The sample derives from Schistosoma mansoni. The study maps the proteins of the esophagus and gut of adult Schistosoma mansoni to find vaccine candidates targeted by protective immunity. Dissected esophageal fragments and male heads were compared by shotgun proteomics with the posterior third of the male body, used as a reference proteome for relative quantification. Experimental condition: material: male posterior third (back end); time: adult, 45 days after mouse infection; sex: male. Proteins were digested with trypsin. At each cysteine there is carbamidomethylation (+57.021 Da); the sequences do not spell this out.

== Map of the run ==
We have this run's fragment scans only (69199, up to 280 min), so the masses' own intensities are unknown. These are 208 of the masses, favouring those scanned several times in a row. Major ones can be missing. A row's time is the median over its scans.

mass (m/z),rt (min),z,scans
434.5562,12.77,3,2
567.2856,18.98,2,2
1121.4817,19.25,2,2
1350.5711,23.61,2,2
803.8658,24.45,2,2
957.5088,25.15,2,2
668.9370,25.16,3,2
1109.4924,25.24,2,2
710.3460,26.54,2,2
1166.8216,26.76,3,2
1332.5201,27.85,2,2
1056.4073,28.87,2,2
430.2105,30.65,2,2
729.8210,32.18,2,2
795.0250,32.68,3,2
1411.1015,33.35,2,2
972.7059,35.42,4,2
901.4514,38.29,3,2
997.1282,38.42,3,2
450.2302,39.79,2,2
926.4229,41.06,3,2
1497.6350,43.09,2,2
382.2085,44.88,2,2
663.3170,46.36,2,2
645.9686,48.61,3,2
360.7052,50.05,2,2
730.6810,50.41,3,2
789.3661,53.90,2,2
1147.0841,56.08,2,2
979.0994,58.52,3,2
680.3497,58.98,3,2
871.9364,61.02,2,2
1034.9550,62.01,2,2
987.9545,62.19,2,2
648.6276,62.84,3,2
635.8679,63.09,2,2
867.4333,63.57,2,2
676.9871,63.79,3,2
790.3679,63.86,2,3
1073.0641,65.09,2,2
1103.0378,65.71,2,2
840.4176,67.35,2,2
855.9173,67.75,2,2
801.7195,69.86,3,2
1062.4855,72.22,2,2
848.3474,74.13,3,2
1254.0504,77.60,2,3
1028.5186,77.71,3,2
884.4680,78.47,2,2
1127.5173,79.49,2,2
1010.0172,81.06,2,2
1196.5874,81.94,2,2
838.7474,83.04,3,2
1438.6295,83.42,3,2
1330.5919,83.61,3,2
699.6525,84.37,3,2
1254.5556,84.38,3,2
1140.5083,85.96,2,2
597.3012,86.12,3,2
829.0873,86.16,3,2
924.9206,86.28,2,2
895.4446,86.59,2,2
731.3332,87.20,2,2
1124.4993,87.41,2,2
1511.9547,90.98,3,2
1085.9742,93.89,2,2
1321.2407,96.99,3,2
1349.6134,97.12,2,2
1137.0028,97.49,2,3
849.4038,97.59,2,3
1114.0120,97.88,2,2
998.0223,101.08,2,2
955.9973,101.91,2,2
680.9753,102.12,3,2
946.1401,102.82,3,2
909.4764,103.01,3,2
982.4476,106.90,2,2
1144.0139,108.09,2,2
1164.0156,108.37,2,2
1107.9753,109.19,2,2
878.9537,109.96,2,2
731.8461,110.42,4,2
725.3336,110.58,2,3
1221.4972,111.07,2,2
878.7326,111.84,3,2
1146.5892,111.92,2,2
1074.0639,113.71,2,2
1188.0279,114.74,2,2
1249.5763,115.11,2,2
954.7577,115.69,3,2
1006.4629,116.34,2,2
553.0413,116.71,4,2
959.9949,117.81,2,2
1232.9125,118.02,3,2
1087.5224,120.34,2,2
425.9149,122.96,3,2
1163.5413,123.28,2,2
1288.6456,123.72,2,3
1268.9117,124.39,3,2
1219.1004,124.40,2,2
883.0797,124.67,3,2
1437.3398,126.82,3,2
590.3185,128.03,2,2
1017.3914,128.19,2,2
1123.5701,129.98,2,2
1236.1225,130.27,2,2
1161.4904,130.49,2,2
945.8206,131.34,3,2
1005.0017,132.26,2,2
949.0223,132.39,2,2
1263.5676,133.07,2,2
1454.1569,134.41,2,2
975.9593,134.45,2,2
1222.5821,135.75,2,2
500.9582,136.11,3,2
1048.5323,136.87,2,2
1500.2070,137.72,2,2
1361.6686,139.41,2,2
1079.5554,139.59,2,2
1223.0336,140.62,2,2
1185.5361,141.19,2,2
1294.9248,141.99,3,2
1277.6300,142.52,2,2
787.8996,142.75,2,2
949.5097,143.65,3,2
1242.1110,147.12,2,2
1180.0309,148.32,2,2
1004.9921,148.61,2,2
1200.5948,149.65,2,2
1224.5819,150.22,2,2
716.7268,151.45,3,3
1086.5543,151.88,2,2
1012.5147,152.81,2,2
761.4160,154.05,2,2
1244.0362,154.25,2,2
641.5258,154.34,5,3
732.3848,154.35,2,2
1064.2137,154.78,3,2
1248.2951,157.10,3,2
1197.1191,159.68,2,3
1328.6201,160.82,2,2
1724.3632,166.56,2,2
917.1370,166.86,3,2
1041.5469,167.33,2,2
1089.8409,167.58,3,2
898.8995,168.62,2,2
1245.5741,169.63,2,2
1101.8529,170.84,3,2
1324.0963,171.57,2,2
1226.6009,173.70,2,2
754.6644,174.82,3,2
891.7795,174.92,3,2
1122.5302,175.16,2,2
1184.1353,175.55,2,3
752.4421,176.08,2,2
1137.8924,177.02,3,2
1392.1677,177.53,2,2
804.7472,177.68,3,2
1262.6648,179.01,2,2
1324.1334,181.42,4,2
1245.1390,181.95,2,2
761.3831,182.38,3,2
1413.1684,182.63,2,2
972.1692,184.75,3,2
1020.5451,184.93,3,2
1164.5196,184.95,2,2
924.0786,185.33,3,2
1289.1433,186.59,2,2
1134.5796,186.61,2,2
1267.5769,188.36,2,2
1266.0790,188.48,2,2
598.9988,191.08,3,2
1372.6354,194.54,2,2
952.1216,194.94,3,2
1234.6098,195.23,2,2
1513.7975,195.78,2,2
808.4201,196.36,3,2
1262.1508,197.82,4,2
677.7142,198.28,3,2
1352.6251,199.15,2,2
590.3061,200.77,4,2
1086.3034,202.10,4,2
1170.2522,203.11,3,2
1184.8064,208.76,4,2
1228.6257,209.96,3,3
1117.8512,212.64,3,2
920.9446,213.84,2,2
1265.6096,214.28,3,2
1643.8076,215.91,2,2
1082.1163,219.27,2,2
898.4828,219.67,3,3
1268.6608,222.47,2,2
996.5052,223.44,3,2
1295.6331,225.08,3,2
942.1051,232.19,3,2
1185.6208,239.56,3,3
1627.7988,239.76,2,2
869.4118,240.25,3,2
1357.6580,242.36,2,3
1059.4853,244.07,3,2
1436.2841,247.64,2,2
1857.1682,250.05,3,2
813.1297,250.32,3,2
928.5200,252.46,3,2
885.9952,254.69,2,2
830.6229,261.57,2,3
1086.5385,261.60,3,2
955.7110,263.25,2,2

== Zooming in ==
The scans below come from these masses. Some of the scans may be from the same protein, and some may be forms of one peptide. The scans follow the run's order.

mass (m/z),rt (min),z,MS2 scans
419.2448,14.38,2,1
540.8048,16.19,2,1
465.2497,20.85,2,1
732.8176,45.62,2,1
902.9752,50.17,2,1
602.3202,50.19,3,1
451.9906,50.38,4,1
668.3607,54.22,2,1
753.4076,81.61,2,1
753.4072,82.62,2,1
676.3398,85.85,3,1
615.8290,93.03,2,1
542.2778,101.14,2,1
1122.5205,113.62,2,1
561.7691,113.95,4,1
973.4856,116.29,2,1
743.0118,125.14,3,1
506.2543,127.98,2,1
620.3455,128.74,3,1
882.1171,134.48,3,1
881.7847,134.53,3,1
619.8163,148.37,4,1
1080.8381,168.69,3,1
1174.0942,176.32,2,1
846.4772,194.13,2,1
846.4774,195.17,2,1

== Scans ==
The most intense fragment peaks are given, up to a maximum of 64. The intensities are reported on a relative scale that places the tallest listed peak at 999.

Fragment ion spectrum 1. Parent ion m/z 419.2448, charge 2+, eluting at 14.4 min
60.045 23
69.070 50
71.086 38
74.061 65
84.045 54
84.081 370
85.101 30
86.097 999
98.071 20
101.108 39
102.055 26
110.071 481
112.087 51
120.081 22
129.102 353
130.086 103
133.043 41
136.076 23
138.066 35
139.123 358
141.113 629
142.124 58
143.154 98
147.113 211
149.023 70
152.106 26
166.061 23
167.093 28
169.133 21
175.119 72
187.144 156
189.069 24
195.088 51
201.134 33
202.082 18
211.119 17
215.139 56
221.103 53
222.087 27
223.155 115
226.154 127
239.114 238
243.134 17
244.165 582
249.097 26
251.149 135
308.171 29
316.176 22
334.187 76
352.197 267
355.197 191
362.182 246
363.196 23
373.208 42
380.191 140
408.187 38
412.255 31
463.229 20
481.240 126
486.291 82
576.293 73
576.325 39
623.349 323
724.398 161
Possible sequences: {"ITHIEPK": "medium, 70%", "LTHIEPK": "very low, 30%"}
The sequence fits with Ile and with Leu.
Source protein: Sulfide:quinone oxidoreductase, mitochondrial (A0A3Q0KGN3)
Ions assigned for the first candidate:
147.113 → y1
244.165 → y2
373.208 → y3
486.291 → y4
623.349 → y5
724.398 → y6
215.139 → b2
352.197 → b3
129.102 → y1-H2O
130.086 → y1-NH3
226.154 → y2-H2O
355.197 → y3-H2O
334.187 → b3-H2O
187.144 → a2
211.119 → internal TH-CO
221.103 → internal TH-H2O
223.155 → internal HI-CO
239.114 → internal TH
243.134 → internal IE
251.149 → internal HI
362.182 → internal HIE-H2O
380.191 → internal HIE
481.240 → internal THIE
74.061 → imm. T
84.045 → imm. E-H2O
84.081 → imm. K-NH3
86.097 → imm. L/I
101.108 → imm. K
102.055 → imm. E
110.071 → imm. H

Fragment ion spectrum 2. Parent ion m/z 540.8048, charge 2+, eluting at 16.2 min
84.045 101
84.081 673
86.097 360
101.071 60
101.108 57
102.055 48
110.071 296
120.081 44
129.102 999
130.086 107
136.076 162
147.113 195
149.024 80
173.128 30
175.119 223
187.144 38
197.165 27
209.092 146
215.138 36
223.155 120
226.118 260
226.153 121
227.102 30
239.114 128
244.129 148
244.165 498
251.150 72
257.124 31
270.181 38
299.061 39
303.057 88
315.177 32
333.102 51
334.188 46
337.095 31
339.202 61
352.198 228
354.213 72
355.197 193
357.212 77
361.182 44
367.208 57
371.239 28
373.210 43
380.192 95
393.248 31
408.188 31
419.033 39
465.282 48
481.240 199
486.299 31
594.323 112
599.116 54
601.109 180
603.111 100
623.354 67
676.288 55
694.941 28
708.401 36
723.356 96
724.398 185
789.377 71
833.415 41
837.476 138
Possible sequences: {"DKITHIEPK": "high, 99%"}
Source protein: Sulfide:quinone oxidoreductase, mitochondrial (A0A3Q0KGN3)
Ions assigned:
147.113 → y1
244.165 → y2
373.210 → y3
623.354 → y5
724.398 → y6
837.476 → y7
244.129 → b2
357.212 → b3
708.401 → b6
129.102 → y1-H2O
130.086 → y1-NH3
226.153 → y2-H2O
355.197 → y3-H2O
226.118 → b2-H2O
227.102 → b2-NH3
339.202 → b3-H2O
334.188 → internal ITH-H2O
352.198 → internal ITH
380.192 → internal HIE
465.282 → internal ITHI
481.240 → internal THIE
84.045 → imm. E-H2O
84.081 → imm. K-NH3
86.097 → imm. L/I
101.108 → imm. K
102.055 → imm. E
110.071 → imm. H

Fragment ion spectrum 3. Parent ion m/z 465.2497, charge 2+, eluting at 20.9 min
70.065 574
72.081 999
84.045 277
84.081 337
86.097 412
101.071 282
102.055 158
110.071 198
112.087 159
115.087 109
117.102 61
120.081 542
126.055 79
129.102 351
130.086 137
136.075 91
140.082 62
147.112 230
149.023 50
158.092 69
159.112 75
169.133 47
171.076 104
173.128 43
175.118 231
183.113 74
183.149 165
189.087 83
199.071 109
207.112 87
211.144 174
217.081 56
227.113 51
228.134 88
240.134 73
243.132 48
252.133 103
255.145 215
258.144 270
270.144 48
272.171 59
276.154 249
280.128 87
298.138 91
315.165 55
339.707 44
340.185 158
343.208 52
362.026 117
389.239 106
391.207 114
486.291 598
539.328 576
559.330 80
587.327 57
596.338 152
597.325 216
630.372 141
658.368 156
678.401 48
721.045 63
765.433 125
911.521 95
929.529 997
Possible sequences: {"ESVQPLEK": "high, 99%"}
Source protein: Sulfide:quinone oxidoreductase, mitochondrial (A0A3Q0KGN3)
Ions assigned:
147.112 → y1
276.154 → y2
389.239 → y3
486.291 → y4
217.081 → b2
129.102 → y1-H2O
130.086 → y1-NH3
258.144 → y2-H2O
596.338 → y5-H2O
597.325 → y5-NH3
199.071 → b2-H2O
298.138 → b3-H2O
102.055 → a1
189.087 → a2
315.165 → internal SVQ
340.185 → internal PLE
70.065 → imm. P
72.081 → imm. V
84.045 → imm. E-H2O
84.081 → imm. K-NH3
86.097 → imm. L/I
101.071 → imm. Q
Probably mixed in: FSRPVAPR [z=2] - y1 175.118, y2 272.171, y3 343.208, b3 391.207, y5 539.328, b5 587.327, b6 658.368

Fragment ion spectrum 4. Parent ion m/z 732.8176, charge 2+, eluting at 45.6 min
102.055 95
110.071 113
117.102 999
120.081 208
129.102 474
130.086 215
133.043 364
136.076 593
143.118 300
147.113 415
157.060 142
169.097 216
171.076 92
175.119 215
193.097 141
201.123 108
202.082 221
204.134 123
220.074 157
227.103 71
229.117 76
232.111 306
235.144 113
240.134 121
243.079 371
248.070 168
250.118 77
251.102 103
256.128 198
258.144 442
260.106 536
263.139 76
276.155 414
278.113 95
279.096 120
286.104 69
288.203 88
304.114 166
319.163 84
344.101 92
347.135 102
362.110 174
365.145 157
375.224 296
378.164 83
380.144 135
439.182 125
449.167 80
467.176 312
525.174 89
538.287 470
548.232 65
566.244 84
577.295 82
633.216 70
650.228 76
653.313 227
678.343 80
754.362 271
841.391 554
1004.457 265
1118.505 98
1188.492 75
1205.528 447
Possible sequences: {"VCSNYSTDYVEK": "high, 99%"}
Source protein: Sulfide:quinone oxidoreductase, mitochondrial (A0A3Q0KGN3)
Ions assigned:
147.113 → y1
276.155 → y2
375.224 → y3
538.287 → y4
653.313 → y5
754.362 → y6
841.391 → y7
1004.457 → y8
1118.505 → y9
1205.528 → y10
260.106 → b2
347.135 → b3
129.102 → y1-H2O
130.086 → y1-NH3
258.144 → y2-H2O
232.111 → a2
201.123 → internal VE-CO
202.082 → internal SN
220.074 → internal CS-CO
229.117 → internal VE
235.144 → internal YV-CO
248.070 → internal CS
250.118 → internal NY-CO
251.102 → internal YS
263.139 → internal YV
278.113 → internal NY
279.096 → internal DY
286.104 → internal STD-H2O
304.114 → internal STD
344.101 → internal CSN-H2O
362.110 → internal CSN
365.145 → internal SNY
378.164 → internal DYV
380.144 → internal TDY
467.176 → internal YSTD
525.174 → internal CSNY
102.055 → imm. E
133.043 → imm. C(cam)
136.076 → imm. Y

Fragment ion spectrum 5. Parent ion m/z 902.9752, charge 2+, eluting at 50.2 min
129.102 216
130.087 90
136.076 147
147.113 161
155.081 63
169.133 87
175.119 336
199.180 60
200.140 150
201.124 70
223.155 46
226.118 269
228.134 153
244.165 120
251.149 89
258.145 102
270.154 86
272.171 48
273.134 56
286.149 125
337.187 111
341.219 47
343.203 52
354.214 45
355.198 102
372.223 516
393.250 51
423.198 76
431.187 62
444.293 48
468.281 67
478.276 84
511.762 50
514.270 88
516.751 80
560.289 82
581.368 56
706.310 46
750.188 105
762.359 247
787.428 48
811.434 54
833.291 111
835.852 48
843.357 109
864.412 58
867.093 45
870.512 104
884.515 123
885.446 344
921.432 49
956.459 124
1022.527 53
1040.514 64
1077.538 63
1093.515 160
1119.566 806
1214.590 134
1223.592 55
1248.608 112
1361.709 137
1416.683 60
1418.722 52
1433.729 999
Possible sequences: {"NLLHLHRPSYSDPQK": "high, 99%"}
Source protein: Sulfide:quinone oxidoreductase, mitochondrial (A0A3Q0KGN3)
Ions assigned:
147.113 → y1
372.223 → y3
921.432 → y8
1077.538 → y9
1214.590 → y10
228.134 → b2
341.219 → b3
478.276 → b4
884.515 → b7
1433.729 → b12
129.102 → y1-H2O
130.087 → y1-NH3
258.145 → y2-NH3
354.214 → y3-H2O
355.198 → y3-NH3
200.140 → a2
136.076 → imm. Y
Probably mixed in: AYGPGLEPHGNTVGNPAR [z=2] - y1 175.119, y5 514.270, y11 1119.566, y12 1248.608, y14 1418.722

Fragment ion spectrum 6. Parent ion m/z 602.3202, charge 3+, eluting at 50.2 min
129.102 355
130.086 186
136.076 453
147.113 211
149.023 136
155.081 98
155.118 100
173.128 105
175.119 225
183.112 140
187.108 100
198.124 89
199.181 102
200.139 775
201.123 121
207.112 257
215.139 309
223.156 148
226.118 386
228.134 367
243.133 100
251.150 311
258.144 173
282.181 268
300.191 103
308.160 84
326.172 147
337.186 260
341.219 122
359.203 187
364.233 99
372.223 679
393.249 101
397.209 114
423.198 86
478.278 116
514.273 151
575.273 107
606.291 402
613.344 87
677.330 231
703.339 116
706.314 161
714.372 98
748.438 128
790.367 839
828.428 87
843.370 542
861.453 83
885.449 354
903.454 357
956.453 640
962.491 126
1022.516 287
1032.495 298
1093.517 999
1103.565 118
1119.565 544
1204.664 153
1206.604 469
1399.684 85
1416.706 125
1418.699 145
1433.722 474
Same neutral mass as scan 5, at another charge and at about the same time. Recurring here: that scan's b2, b3, b4, b12, y1 and y3.
Possible sequences: {"NLLHLHRPSYSDPQK": "fairly high, 90%"}
Source protein: Sulfide:quinone oxidoreductase, mitochondrial (A0A3Q0KGN3)
Ions assigned:
147.113 → y1
372.223 → y3
228.134 → b2
341.219 → b3
478.278 → b4
1433.722 → b12
129.102 → y1-H2O
130.086 → y1-NH3
258.144 → y2-NH3
1416.706 → b12-NH3
200.139 → a2
364.233 → internal LLH
136.076 → imm. Y
Probably mixed in: AYGPGLEPHGNTVGNPAR [z=3] - y1 175.119, y5 514.273, y6 613.344, y8 828.428, y9 885.449, y10 1022.516, y11 1119.565

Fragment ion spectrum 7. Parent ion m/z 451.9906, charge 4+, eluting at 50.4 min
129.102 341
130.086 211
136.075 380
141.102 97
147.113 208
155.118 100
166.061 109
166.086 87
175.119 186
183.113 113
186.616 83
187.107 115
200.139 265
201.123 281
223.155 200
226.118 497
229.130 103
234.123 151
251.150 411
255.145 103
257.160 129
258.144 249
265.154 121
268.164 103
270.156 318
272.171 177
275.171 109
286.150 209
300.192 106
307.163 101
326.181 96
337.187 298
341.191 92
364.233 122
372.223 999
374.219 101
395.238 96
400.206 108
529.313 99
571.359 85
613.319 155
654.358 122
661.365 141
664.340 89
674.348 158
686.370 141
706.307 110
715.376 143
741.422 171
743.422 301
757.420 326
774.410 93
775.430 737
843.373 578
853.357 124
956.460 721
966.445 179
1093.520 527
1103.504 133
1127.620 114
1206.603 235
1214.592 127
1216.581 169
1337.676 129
The same neutral mass as scan 5, at another charge and at about the same time. The peaks in common include scan 5's y1, y3 and y10.
Possible sequences: {"NLLHLHRPSYSDPQK": "fairly high, 90%"}
Source protein: Sulfide:quinone oxidoreductase, mitochondrial (A0A3Q0KGN3)
Ions assigned:
147.113 → y1
275.171 → y2
372.223 → y3
186.616 → y3 2+
1214.592 → y10
664.340 → y11 2+
129.102 → y1-H2O
130.086 → y1-NH3
257.160 → y2-H2O
258.144 → y2-NH3
200.139 → a2
341.191 → internal RPS
364.233 → internal LLH
136.075 → imm. Y

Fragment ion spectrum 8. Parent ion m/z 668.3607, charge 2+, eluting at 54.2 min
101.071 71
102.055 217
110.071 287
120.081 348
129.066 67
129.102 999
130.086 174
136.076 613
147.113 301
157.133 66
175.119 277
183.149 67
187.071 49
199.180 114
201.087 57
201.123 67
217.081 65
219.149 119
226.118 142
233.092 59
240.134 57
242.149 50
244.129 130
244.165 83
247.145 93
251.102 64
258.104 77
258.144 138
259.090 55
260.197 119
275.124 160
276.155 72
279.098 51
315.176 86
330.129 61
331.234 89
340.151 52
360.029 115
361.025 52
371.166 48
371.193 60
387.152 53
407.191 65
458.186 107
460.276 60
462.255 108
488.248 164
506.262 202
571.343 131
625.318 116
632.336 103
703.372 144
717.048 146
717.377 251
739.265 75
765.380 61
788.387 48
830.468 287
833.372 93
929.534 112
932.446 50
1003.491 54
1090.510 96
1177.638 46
Possible sequences: {"YDKVIGAEEALK": "high, 99%"}
Source protein: Sulfide:quinone oxidoreductase, mitochondrial (A0A3Q0KGN3)
Ions assigned:
147.113 → y1
260.197 → y2
331.234 → y3
460.276 → y4
717.377 → y7
830.468 → y8
929.534 → y9
279.098 → b2
407.191 → b3
506.262 → b4
129.102 → y1-H2O
130.086 → y1-NH3
488.248 → b4-H2O
251.102 → a2
242.149 → internal IGA
330.129 → internal AEE
371.193 → internal IGAE
387.152 → internal GAEE
102.055 → imm. E
136.076 → imm. Y

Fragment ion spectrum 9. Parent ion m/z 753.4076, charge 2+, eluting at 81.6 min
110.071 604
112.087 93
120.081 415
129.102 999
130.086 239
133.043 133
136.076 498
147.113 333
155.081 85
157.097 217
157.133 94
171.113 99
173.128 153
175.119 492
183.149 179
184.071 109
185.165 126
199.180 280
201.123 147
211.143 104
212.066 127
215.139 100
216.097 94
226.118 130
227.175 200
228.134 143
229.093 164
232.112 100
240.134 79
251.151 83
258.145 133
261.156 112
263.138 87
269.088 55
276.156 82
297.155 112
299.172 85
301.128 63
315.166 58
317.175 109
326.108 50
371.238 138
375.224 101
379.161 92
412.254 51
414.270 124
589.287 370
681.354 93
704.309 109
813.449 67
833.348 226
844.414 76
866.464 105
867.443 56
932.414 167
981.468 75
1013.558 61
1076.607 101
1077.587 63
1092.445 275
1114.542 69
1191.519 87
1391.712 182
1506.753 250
Possible sequences: {"ILANIHYFTATNK": "high, 99%"}
Source protein: Sulfide:quinone oxidoreductase, mitochondrial (A0A3Q0KGN3)
Ions assigned:
147.113 → y1
261.156 → y2
681.354 → y6
844.414 → y7
981.468 → y8
227.175 → b2
412.254 → b4
129.102 → y1-H2O
130.086 → y1-NH3
199.180 → a2
299.172 → internal LAN
110.071 → imm. H
120.081 → imm. F
136.076 → imm. Y

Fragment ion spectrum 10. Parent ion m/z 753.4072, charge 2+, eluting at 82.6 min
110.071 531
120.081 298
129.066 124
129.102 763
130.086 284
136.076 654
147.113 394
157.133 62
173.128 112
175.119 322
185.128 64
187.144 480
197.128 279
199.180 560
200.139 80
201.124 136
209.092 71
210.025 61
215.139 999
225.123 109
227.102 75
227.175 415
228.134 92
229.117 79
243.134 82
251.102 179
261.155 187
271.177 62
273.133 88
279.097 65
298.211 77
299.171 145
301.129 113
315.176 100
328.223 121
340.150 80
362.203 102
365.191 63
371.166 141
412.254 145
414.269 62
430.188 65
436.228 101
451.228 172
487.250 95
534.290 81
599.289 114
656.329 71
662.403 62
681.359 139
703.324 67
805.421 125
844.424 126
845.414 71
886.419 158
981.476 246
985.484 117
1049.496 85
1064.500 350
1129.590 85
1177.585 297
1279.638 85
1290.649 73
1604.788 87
Same precursor as scan 9. Recurring here: scan 9's b2, b4, y1, y2, y6, y7 and y8.
Possible sequences: {"ILANIHYFTATNK": "high, 99%"}
Source protein: Sulfide:quinone oxidoreductase, mitochondrial (A0A3Q0KGN3)
Ions assigned:
147.113 → y1
261.155 → y2
362.203 → y3
534.290 → y5
681.359 → y6
844.424 → y7
981.476 → y8
1279.638 → y11
227.175 → b2
298.211 → b3
412.254 → b4
662.403 → b6
129.102 → y1-H2O
130.086 → y1-NH3
199.180 → a2
299.171 → internal LAN
365.191 → internal NIH
436.228 → internal ANIH
110.071 → imm. H
120.081 → imm. F
136.076 → imm. Y

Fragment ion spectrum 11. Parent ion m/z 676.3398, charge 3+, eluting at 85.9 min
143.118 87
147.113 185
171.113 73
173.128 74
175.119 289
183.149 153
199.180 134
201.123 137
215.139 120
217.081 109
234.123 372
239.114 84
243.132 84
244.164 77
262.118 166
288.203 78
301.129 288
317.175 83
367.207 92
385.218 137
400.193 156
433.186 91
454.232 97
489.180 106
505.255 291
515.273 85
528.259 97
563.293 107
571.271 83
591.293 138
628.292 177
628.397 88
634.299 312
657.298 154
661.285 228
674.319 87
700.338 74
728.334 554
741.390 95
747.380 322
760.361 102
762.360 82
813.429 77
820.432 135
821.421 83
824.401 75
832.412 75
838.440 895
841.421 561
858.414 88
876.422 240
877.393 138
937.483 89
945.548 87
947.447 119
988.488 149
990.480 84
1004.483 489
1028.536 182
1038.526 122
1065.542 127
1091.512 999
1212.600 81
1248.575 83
Possible sequences: {"YHVQEALFAEPLNEHTK isolated at M+1": "high, 99%"}
Source protein: Putative fatty-acid amide hydrolase (A0A3Q0KS85)
Ions assigned:
147.113 → y1
385.218 → y3
741.390 → y6
838.440 → y7
1038.526 → y9
301.129 → b2
400.193 → b3
528.259 → b4
657.298 → b5
728.334 → b6
841.421 → b7
988.488 → b8
367.207 → y3-H2O
820.432 → y7-H2O
821.421 → y7-NH3
824.401 → b7-NH3
700.338 → a6
813.429 → a7
454.232 → internal EPLN

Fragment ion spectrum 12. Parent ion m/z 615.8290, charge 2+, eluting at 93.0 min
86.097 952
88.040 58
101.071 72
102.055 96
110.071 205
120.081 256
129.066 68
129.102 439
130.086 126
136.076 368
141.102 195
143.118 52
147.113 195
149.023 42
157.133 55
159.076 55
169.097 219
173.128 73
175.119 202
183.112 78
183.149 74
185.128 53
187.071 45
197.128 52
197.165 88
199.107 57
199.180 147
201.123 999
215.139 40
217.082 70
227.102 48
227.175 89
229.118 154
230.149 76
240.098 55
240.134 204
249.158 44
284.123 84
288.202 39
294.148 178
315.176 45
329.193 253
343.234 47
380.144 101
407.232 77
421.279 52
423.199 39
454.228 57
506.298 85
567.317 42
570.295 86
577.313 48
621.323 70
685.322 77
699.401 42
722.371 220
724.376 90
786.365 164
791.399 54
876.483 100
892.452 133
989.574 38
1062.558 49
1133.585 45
Possible sequences: {"PAAVTSFLDGPR": "high, 99%"}
Source protein: Putative fatty-acid amide hydrolase (A0A3Q0KS85)
Ions assigned:
175.119 → y1
329.193 → y3
791.399 → y7
892.452 → y8
1062.558 → y10
1133.585 → y11
169.097 → b2
240.134 → b3
141.102 → a2
86.097 → imm. L/I
88.040 → imm. D
120.081 → imm. F

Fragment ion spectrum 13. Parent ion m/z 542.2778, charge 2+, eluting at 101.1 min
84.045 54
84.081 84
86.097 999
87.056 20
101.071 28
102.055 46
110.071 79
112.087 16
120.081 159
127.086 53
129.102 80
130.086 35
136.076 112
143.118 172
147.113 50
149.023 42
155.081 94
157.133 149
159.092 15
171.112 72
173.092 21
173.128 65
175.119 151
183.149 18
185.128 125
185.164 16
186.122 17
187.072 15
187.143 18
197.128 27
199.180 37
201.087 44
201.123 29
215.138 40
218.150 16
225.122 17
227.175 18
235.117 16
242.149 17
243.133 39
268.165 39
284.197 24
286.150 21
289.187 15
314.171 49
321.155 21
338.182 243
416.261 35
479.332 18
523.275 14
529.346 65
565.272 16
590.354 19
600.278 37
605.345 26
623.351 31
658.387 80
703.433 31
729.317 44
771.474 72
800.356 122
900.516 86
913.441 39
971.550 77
Possible sequences: {"GIIAEFDYR": "high, 99%"}
Source protein: Sulfide:quinone oxidoreductase, mitochondrial (A0A3Q0KGN3)
Ions assigned:
175.119 → y1
338.182 → y2
600.278 → y4
729.317 → y5
800.356 → y6
913.441 → y7
171.112 → b2
284.197 → b3
321.155 → y2-NH3
143.118 → a2
173.092 → internal AE-CO
199.180 → internal II-CO
201.087 → internal AE
227.175 → internal II
84.045 → imm. E-H2O
86.097 → imm. L/I
102.055 → imm. E
112.087 → imm. R-NH3
120.081 → imm. F
136.076 → imm. Y
Probably mixed in: IAELELLQR [z=2] - b2 185.128, b3 314.171, y3 416.261, y4 529.346, y5 658.387, y6 771.474, y7 900.516, y8 971.550

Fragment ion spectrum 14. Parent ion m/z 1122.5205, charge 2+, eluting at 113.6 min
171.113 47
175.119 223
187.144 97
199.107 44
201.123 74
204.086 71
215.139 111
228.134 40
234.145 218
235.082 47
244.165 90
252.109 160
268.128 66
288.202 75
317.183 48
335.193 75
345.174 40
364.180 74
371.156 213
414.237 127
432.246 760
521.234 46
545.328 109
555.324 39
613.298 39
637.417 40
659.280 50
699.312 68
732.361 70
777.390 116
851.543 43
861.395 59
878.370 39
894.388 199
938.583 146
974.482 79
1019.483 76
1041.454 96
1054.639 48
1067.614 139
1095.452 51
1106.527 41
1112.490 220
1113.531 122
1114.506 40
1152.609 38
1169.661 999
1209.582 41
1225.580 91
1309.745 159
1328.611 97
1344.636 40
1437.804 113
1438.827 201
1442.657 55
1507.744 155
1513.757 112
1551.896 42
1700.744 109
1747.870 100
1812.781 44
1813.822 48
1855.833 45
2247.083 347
Possible sequences: {"HNHYDNIFALGDCAALPTSK": "fairly high, 90%"}
Source protein: Sulfide:quinone oxidoreductase, mitochondrial (A0A3Q0KGN3)
Ions assigned:
234.145 → y2
335.193 → y3
432.246 → y4
545.328 → y5
1019.483 → y10
252.109 → b2
894.388 → b7
1041.454 → b8
1112.490 → b9
1225.580 → b10
699.312 → b12 2+
317.183 → y3-H2O
414.237 → y4-H2O
235.082 → b2-NH3
371.156 → b3-H2O
1113.531 → precursor-H2O 2+

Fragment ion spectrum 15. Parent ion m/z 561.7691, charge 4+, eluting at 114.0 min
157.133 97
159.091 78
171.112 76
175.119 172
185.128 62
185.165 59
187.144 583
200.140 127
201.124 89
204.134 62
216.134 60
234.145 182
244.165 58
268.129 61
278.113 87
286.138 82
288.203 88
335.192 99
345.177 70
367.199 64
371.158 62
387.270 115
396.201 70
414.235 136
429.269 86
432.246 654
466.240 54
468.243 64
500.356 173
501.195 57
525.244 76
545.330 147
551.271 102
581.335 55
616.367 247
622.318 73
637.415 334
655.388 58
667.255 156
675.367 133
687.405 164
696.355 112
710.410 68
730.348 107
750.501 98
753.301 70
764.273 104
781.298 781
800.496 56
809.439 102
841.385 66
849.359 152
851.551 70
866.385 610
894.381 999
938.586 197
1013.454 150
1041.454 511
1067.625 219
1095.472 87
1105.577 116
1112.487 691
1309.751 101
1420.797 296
The same neutral mass as scan 14, in a different charge state and at about the same time. Shared peaks include scan 14's b7, b8, b9, y2, y3, y4 and y5.
Possible sequences: {"HNHYDNIFALGDCAALPTSK": "high, 99%"}
Source protein: Sulfide:quinone oxidoreductase, mitochondrial (A0A3Q0KGN3)
Ions assigned:
234.145 → y2
335.192 → y3
432.246 → y4
545.330 → y5
616.367 → y6
687.405 → y7
667.255 → b5
781.298 → b6
894.381 → b7
1041.454 → b8
1112.487 → b9
216.134 → y2-H2O
159.091 → y3-H2O 2+
414.235 → y4-H2O
371.158 → b3-H2O
764.273 → b6-NH3
1095.472 → b9-NH3
753.301 → a6
866.385 → a7
1013.454 → a8
157.133 → internal AL-CO
171.112 → internal LG
185.128 → internal AL
286.138 → internal LGD

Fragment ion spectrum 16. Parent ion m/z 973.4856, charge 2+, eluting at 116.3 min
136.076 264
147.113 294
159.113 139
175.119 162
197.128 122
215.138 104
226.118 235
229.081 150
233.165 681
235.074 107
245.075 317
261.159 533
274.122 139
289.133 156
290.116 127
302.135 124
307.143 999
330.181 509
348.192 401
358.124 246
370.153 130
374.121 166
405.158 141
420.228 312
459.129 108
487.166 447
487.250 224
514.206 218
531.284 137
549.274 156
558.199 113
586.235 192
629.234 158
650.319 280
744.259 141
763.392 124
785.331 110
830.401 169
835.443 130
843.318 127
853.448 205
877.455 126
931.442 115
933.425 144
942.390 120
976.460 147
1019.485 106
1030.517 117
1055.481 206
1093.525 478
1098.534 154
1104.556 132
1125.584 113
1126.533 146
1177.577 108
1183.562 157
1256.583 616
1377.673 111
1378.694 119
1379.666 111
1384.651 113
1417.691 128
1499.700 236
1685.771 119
Possible sequences: {"LFSVDKYSENLTEICK": "high, 99%"}
Source protein: Sulfide:quinone oxidoreductase, mitochondrial (A0A3Q0KGN3)
Ions assigned:
147.113 → y1
307.143 → y2
420.228 → y3
549.274 → y4
650.319 → y5
763.392 → y6
877.455 → y7
1093.525 → y9
1256.583 → y10
1499.700 → y12
261.159 → b2
348.192 → b3
853.448 → b7
1183.562 → b10
289.133 → y2-H2O
290.116 → y2-NH3
330.181 → b3-H2O
835.443 → b7-H2O
1379.666 → b12-H2O
233.165 → a2
197.128 → internal LT-H2O
215.138 → internal LT
274.122 → internal IC
302.135 → internal SVD
136.076 → imm. Y

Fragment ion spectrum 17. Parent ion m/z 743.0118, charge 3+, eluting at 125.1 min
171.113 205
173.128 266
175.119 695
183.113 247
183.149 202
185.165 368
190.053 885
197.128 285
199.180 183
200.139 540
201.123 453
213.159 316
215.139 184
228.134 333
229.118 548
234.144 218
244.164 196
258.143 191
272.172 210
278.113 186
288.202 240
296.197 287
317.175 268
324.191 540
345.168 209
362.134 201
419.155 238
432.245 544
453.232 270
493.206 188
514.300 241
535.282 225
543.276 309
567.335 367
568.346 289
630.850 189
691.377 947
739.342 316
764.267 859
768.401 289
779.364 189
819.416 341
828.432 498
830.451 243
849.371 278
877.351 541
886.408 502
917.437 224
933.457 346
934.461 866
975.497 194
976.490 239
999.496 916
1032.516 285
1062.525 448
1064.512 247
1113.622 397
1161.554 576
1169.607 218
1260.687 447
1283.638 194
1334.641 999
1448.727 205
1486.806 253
Possible sequences: {"HN(-nh3)HYDNIFALGDCAALPTSK": "very low, 20%", "HNHYDN(-nh3)IFALGDCAALPTSK": "very low, 20%"}
Positional isomers that this scan does not fully resolve.
Source protein: Sulfide:quinone oxidoreductase, mitochondrial (A0A3Q0KGN3), if the peptide is right
Ions assigned for the first candidate:
234.144 → y2
432.245 → y4
764.267 → b6
877.351 → b7

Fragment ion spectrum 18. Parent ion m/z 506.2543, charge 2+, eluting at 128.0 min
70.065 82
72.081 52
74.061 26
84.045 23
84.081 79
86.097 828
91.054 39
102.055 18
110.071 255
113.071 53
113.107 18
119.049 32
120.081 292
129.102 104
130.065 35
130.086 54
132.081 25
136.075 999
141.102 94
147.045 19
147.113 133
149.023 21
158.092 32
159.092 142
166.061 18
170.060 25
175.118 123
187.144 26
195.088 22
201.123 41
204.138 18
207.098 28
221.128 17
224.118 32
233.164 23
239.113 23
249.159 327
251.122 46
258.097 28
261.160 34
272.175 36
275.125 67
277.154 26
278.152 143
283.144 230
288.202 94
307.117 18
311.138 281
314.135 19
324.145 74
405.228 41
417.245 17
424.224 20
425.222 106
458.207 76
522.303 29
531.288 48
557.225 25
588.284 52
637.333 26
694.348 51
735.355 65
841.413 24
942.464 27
Possible sequences: {"YIFYFMK": "high, 99%"}
Source protein: Sulfide:quinone oxidoreductase, mitochondrial (A0A3Q0KGN3)
Ions assigned:
147.113 → y1
278.152 → y2
425.222 → y3
588.284 → y4
735.355 → y5
277.154 → b2
424.224 → b3
129.102 → y1-H2O
130.086 → y1-NH3
249.159 → a2
233.164 → internal IF-CO
261.160 → internal IF
283.144 → internal FY-CO
311.138 → internal FY
458.207 → internal FYF
84.081 → imm. K-NH3
86.097 → imm. L/I
120.081 → imm. F
136.075 → imm. Y

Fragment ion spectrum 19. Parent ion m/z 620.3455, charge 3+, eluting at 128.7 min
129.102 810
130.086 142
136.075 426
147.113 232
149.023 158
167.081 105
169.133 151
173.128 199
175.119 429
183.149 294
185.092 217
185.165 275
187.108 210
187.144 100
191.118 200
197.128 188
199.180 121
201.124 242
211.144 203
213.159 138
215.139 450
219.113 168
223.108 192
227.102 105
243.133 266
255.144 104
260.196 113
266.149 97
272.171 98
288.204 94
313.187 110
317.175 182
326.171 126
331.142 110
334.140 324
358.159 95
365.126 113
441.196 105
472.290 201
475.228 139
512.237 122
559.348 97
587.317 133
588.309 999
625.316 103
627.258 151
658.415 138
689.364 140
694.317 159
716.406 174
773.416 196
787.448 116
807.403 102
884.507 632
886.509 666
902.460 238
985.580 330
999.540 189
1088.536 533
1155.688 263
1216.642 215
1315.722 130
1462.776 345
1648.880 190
Possible sequences: {"IPSVFCGLVGLKPTTNR": "high, 99%"}
Source protein: Putative fatty-acid amide hydrolase (A0A3Q0KS85)
Ions assigned:
175.119 → y1
588.309 → y5
716.406 → y6
886.509 → y8
985.580 → y9
1155.688 → y11
1315.722 → y12
1462.776 → y13
1648.880 → y15
211.144 → b2
183.149 → a2
331.142 → internal CGL
365.126 → internal FCG

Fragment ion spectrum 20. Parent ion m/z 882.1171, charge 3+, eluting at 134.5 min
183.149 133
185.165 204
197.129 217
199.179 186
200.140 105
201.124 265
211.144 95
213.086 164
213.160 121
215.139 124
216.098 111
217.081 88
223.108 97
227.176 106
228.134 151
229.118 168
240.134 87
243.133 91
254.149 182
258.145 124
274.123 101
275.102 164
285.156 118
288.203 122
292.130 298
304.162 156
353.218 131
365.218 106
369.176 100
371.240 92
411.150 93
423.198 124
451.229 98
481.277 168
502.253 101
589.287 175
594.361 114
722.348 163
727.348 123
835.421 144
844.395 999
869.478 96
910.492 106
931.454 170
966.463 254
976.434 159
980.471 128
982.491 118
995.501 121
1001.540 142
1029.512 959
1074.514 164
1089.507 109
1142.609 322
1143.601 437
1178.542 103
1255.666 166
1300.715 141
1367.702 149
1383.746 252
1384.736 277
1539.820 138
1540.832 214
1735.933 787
Possible sequences: {"YQETSEGLPVGVQIIGKPWQEER isolated at M+1": "fairly high, 90%"}
Source protein: Putative fatty-acid amide hydrolase (A0A3Q0KS85)
Ions assigned:
304.162 → y2
844.395 → y6
1029.512 → y8
1142.609 → y9
1255.666 → y10
1383.746 → y11
1539.820 → y13
1735.933 → y15
292.130 → b2
274.123 → b2-H2O
275.102 → b2-NH3
254.149 → internal PVG
285.156 → internal GVQ
353.218 → internal PVGV
481.277 → internal PVGVQ
594.361 → internal PVGVQI
1540.832 → y13 isotope

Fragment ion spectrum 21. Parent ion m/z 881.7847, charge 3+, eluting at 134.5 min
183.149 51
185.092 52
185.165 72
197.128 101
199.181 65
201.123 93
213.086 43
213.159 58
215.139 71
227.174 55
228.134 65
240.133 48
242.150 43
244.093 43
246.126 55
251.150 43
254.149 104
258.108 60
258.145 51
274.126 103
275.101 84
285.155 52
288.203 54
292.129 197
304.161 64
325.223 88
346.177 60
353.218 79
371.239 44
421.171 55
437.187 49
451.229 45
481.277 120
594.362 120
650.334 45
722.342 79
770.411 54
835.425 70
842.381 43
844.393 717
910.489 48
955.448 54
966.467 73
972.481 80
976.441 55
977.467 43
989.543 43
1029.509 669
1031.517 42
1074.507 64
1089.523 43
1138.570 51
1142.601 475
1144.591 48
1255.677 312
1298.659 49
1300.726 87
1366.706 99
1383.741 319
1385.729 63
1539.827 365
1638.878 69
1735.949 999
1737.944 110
Possible sequences: {"YQETSEGLPVGVQIIGKPWQEER": "high, 99%"}
Source protein: Putative fatty-acid amide hydrolase (A0A3Q0KS85)
Ions assigned:
304.161 → y2
844.393 → y6
972.481 → y7
1029.509 → y8
1142.601 → y9
1255.677 → y10
1383.741 → y11
1539.827 → y13
770.411 → y13 2+
1638.878 → y14
1735.949 → y15
292.129 → b2
421.171 → b3
1366.706 → y11-NH3
275.101 → b2-NH3
197.128 → internal PV
199.181 → internal II-CO
227.174 → internal II
228.134 → internal VQ
242.150 → internal QI
254.149 → internal PVG
258.108 → internal QE
285.155 → internal GVQ
353.218 → internal PVGV
481.277 → internal PVGVQ
594.362 → internal PVGVQI

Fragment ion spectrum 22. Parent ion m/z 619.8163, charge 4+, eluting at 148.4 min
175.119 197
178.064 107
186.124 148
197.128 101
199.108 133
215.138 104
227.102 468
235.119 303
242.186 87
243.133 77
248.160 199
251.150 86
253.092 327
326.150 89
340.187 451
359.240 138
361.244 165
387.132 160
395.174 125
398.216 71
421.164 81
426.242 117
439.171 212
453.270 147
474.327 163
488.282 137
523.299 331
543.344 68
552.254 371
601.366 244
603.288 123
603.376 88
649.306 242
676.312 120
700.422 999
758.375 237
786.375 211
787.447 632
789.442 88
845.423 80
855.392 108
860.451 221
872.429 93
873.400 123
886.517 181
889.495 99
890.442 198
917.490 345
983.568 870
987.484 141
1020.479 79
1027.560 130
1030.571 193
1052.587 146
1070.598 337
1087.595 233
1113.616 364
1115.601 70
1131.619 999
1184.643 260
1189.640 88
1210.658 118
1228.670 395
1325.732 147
Possible sequences: {"IKYDFLHITPPMCCPEILTK": "high, 99%"}
Source protein: Sulfide:quinone oxidoreductase, mitochondrial (A0A3Q0KGN3)
Ions assigned:
248.160 → y2
361.244 → y3
474.327 → y4
603.376 → y5
700.422 → y6
860.451 → y7
1020.479 → y8
242.186 → b2
917.490 → b7
1030.571 → b8
1131.619 → b9
1228.670 → b10
1325.732 → b11
1113.616 → b9-H2O
1210.658 → b10-H2O
889.495 → a7
326.150 → internal PPM
340.187 → internal PEI
387.132 → internal CPE
398.216 → internal FLH
453.270 → internal PEIL
Probably mixed in: HDWLPHSPVWLEALR [z=3] - y1 175.119, b2 253.092, y3 359.240, b3 439.171, y4 488.282, b4 552.254, y5 601.366, b5 649.306, y6 787.447, b7 873.400, y7 886.517, y8 983.568, y9 1070.598

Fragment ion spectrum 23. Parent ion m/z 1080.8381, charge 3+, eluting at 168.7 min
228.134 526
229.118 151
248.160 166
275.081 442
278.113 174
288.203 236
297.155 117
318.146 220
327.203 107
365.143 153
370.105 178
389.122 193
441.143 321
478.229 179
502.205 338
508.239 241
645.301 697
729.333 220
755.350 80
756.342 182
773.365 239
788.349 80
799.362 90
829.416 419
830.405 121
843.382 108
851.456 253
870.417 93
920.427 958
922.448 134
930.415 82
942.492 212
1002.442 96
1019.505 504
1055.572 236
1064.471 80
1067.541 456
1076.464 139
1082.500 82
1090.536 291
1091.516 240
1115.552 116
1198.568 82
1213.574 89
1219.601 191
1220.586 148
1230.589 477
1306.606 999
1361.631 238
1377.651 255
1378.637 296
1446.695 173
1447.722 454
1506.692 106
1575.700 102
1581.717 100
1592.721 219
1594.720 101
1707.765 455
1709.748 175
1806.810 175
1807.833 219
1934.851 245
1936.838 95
Possible sequences: {"NINCNLSYNLVEVDSQASEAVFQHMETK": "high, 99%"}
Source protein: Sulfide:quinone oxidoreductase, mitochondrial (A0A3Q0KGN3)
Ions assigned:
248.160 → y2
508.239 → y4
645.301 → y5
773.365 → y6
920.427 → y7
1019.505 → y8
1090.536 → y9
1306.606 → y11
1377.651 → y12
1592.721 → y14
1707.765 → y15
1806.810 → y16
228.134 → b2
502.205 → b4
729.333 → b6
755.350 → y6-H2O
756.342 → y6-NH3
1575.700 → y14-NH3
788.349 → y14-NH3 2+
1361.631 → y24-NH3 2+
1076.464 → b9-NH3
229.118 → internal VE
275.081 → internal NC
278.113 → internal YN
327.203 → internal NLV
365.143 → internal SYN
389.122 → internal NCN
478.229 → internal NLSY

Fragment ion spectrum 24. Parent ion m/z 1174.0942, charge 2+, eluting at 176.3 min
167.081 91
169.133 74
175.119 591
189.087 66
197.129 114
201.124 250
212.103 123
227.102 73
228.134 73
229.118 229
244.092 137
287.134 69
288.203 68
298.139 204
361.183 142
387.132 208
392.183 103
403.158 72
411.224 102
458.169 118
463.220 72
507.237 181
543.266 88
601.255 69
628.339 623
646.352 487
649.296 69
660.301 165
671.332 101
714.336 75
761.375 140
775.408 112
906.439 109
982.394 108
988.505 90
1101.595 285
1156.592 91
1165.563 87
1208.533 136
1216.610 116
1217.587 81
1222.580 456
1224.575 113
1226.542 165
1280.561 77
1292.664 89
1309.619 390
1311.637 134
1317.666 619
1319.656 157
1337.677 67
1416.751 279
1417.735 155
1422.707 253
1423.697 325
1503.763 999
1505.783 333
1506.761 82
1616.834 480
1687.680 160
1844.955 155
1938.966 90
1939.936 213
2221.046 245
Possible sequences: {"STSNIDLLSVTDLNLDTIQER": "fairly high, 90%"}
Source protein: Putative fatty-acid amide hydrolase (A0A3Q0KS85)
Ions assigned:
175.119 → y1
646.352 → y5
761.375 → y6
988.505 → y8
1101.595 → y9
1216.610 → y10
1317.666 → y11
1416.751 → y12
1503.763 → y13
1616.834 → y14
1844.955 → y16
189.087 → b2
287.134 → y2-NH3
628.339 → y5-H2O
601.255 → b6-NH3
714.336 → b7-NH3
201.124 → internal LS
228.134 → internal NI
229.118 → internal ID

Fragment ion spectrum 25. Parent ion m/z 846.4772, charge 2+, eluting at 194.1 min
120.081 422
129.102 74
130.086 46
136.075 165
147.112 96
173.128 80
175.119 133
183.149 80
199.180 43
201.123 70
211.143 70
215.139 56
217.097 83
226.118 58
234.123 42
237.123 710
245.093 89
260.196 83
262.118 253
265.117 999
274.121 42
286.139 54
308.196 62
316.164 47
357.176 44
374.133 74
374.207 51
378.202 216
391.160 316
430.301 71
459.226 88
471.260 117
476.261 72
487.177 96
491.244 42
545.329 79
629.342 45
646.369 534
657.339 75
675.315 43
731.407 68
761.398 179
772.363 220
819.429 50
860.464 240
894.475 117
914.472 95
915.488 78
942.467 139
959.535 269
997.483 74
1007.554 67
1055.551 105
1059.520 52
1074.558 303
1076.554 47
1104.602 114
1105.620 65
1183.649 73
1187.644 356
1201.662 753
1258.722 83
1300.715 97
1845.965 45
Possible sequences: {"TYILPPLYWDGLLK": "high, 99%"}
Source protein: Sulfide:quinone oxidoreductase, mitochondrial (A0A3Q0KGN3)
Ions assigned:
147.112 → y1
260.196 → y2
430.301 → y4
545.329 → y5
731.407 → y6
894.475 → y7
1007.554 → y8
1104.602 → y9
1201.662 → y10
265.117 → b2
378.202 → b3
129.102 → y1-H2O
130.086 → y1-NH3
1183.649 → y10-H2O
237.123 → a2
286.139 → internal DGL
308.196 → internal LPP
374.207 → internal PLY
471.260 → internal PPLY
657.339 → internal PPLYW
675.315 → internal PLYWD
772.363 → internal PPLYWD
136.075 → imm. Y
Probably mixed in: FNEILDVVDGIMVAR [z=2] - y1 175.119, b2 262.118, b3 391.160, y4 476.261, y6 646.369, y7 761.398, y8 860.464, y9 959.535, y10 1074.558, y11 1187.644

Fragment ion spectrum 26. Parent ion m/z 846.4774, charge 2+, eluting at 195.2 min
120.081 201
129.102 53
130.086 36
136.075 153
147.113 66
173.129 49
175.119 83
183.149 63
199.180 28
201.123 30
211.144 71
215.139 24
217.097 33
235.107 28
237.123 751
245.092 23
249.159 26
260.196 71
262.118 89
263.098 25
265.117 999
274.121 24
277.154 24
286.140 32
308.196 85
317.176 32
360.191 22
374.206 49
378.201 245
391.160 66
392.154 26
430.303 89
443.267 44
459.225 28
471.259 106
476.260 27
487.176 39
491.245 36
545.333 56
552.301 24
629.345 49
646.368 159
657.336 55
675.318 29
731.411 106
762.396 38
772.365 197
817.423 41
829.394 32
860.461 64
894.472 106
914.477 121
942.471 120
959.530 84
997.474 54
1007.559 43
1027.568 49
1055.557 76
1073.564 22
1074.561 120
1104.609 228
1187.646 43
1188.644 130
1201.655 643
The same precursor as scan 25. Recurring here: that scan's y2, y4, y5, y6, y7, y8, y9 and y10.
Possible sequences: {"TYILPPLYWDGLLK": "high, 99%"}
Source protein: Sulfide:quinone oxidoreductase, mitochondrial (A0A3Q0KGN3)
Ions assigned:
147.113 → y1
260.196 → y2
430.303 → y4
545.333 → y5
731.411 → y6
894.472 → y7
1007.559 → y8
1104.609 → y9
1201.655 → y10
265.117 → b2
378.201 → b3
129.102 → y1-H2O
130.086 → y1-NH3
360.191 → b3-H2O
237.123 → a2
183.149 → internal LP-CO
211.144 → internal LP
249.159 → internal YI-CO
277.154 → internal YI
286.140 → internal DGL
308.196 → internal LPP
374.206 → internal PLY
471.259 → internal PPLY
657.336 → internal PPLYW
675.318 → internal PLYWD
772.365 → internal PPLYWD
136.075 → imm. Y
Probably mixed in: FNEILDVVDGIMVAR [z=2] - y1 175.119, b2 262.118, b3 391.160, y6 646.368, y8 860.461, y9 959.530, y10 1074.561, y11 1187.646

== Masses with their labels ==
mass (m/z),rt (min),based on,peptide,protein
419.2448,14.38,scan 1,ITHIEPK (I or L uncertain),"Sulfide:quinone oxidoreductase, mitochondrial (A0A3Q0KGN3)"
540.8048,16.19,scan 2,DKITHIEPK,"Sulfide:quinone oxidoreductase, mitochondrial (A0A3Q0KGN3)"
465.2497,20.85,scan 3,ESVQPLEK,"Sulfide:quinone oxidoreductase, mitochondrial (A0A3Q0KGN3)"
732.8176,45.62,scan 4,VCSNYSTDYVEK,"Sulfide:quinone oxidoreductase, mitochondrial (A0A3Q0KGN3)"
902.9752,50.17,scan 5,NLLHLHRPSYSDPQK,"Sulfide:quinone oxidoreductase, mitochondrial (A0A3Q0KGN3)"
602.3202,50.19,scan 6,NLLHLHRPSYSDPQK,"Sulfide:quinone oxidoreductase, mitochondrial (A0A3Q0KGN3)"
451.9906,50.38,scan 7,NLLHLHRPSYSDPQK,"Sulfide:quinone oxidoreductase, mitochondrial (A0A3Q0KGN3)"
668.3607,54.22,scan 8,YDKVIGAEEALK,"Sulfide:quinone oxidoreductase, mitochondrial (A0A3Q0KGN3)"
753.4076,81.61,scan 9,ILANIHYFTATNK,"Sulfide:quinone oxidoreductase, mitochondrial (A0A3Q0KGN3)"
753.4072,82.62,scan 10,ILANIHYFTATNK,"Sulfide:quinone oxidoreductase, mitochondrial (A0A3Q0KGN3)"
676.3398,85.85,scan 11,YHVQEALFAEPLNEHTK isolated at M+1,Putative fatty-acid amide hydrolase (A0A3Q0KS85)
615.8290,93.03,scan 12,PAAVTSFLDGPR,Putative fatty-acid amide hydrolase (A0A3Q0KS85)
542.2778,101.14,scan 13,GIIAEFDYR,"Sulfide:quinone oxidoreductase, mitochondrial (A0A3Q0KGN3)"
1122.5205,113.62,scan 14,HNHYDNIFALGDCAALPTSK,"Sulfide:quinone oxidoreductase, mitochondrial (A0A3Q0KGN3)"
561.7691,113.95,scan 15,HNHYDNIFALGDCAALPTSK,"Sulfide:quinone oxidoreductase, mitochondrial (A0A3Q0KGN3)"
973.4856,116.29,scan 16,LFSVDKYSENLTEICK,"Sulfide:quinone oxidoreductase, mitochondrial (A0A3Q0KGN3)"
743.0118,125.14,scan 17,HN(-nh3)HYDNIFALGDCAALPTSK (only a guess),"Sulfide:quinone oxidoreductase, mitochondrial (A0A3Q0KGN3), if the peptide is right"
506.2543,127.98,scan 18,YIFYFMK,"Sulfide:quinone oxidoreductase, mitochondrial (A0A3Q0KGN3)"
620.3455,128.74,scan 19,IPSVFCGLVGLKPTTNR,Putative fatty-acid amide hydrolase (A0A3Q0KS85)
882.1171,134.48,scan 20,YQETSEGLPVGVQIIGKPWQEER isolated at M+1,Putative fatty-acid amide hydrolase (A0A3Q0KS85)
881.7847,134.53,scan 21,YQETSEGLPVGVQIIGKPWQEER,Putative fatty-acid amide hydrolase (A0A3Q0KS85)
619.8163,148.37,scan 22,IKYDFLHITPPMCCPEILTK,"Sulfide:quinone oxidoreductase, mitochondrial (A0A3Q0KGN3)"
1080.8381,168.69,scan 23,NINCNLSYNLVEVDSQASEAVFQHMETK,"Sulfide:quinone oxidoreductase, mitochondrial (A0A3Q0KGN3)"
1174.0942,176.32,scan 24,STSNIDLLSVTDLNLDTIQER,Putative fatty-acid amide hydrolase (A0A3Q0KS85)
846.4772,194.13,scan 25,TYILPPLYWDGLLK,"Sulfide:quinone oxidoreductase, mitochondrial (A0A3Q0KGN3)"
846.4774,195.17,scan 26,TYILPPLYWDGLLK,"Sulfide:quinone oxidoreductase, mitochondrial (A0A3Q0KGN3)"

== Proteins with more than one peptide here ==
- Scans 1, 2, 3, 4, 5, 6, 7, 8, 9, 10, 13, 14, 15, 16, 18, 22, 23, 25 and 26: 14 peptides of Sulfide:quinone oxidoreductase, mitochondrial (A0A3Q0KGN3). These scans cover residues 131-138, 149-157, 184-195, 200-211, 257-285, 288-315, 320-339, 361-380, 425-433, 449-469 and 480-494 of its 494 residues. Scan 17 may belong here too.
- Scans 11, 12, 19, 20, 21 and 24: 5 peptides of Putative fatty-acid amide hydrolase (A0A3Q0KS85). These scans cover residues 77-97, 264-280, 411-427, 454-465 and 570-592 of its 608 residues.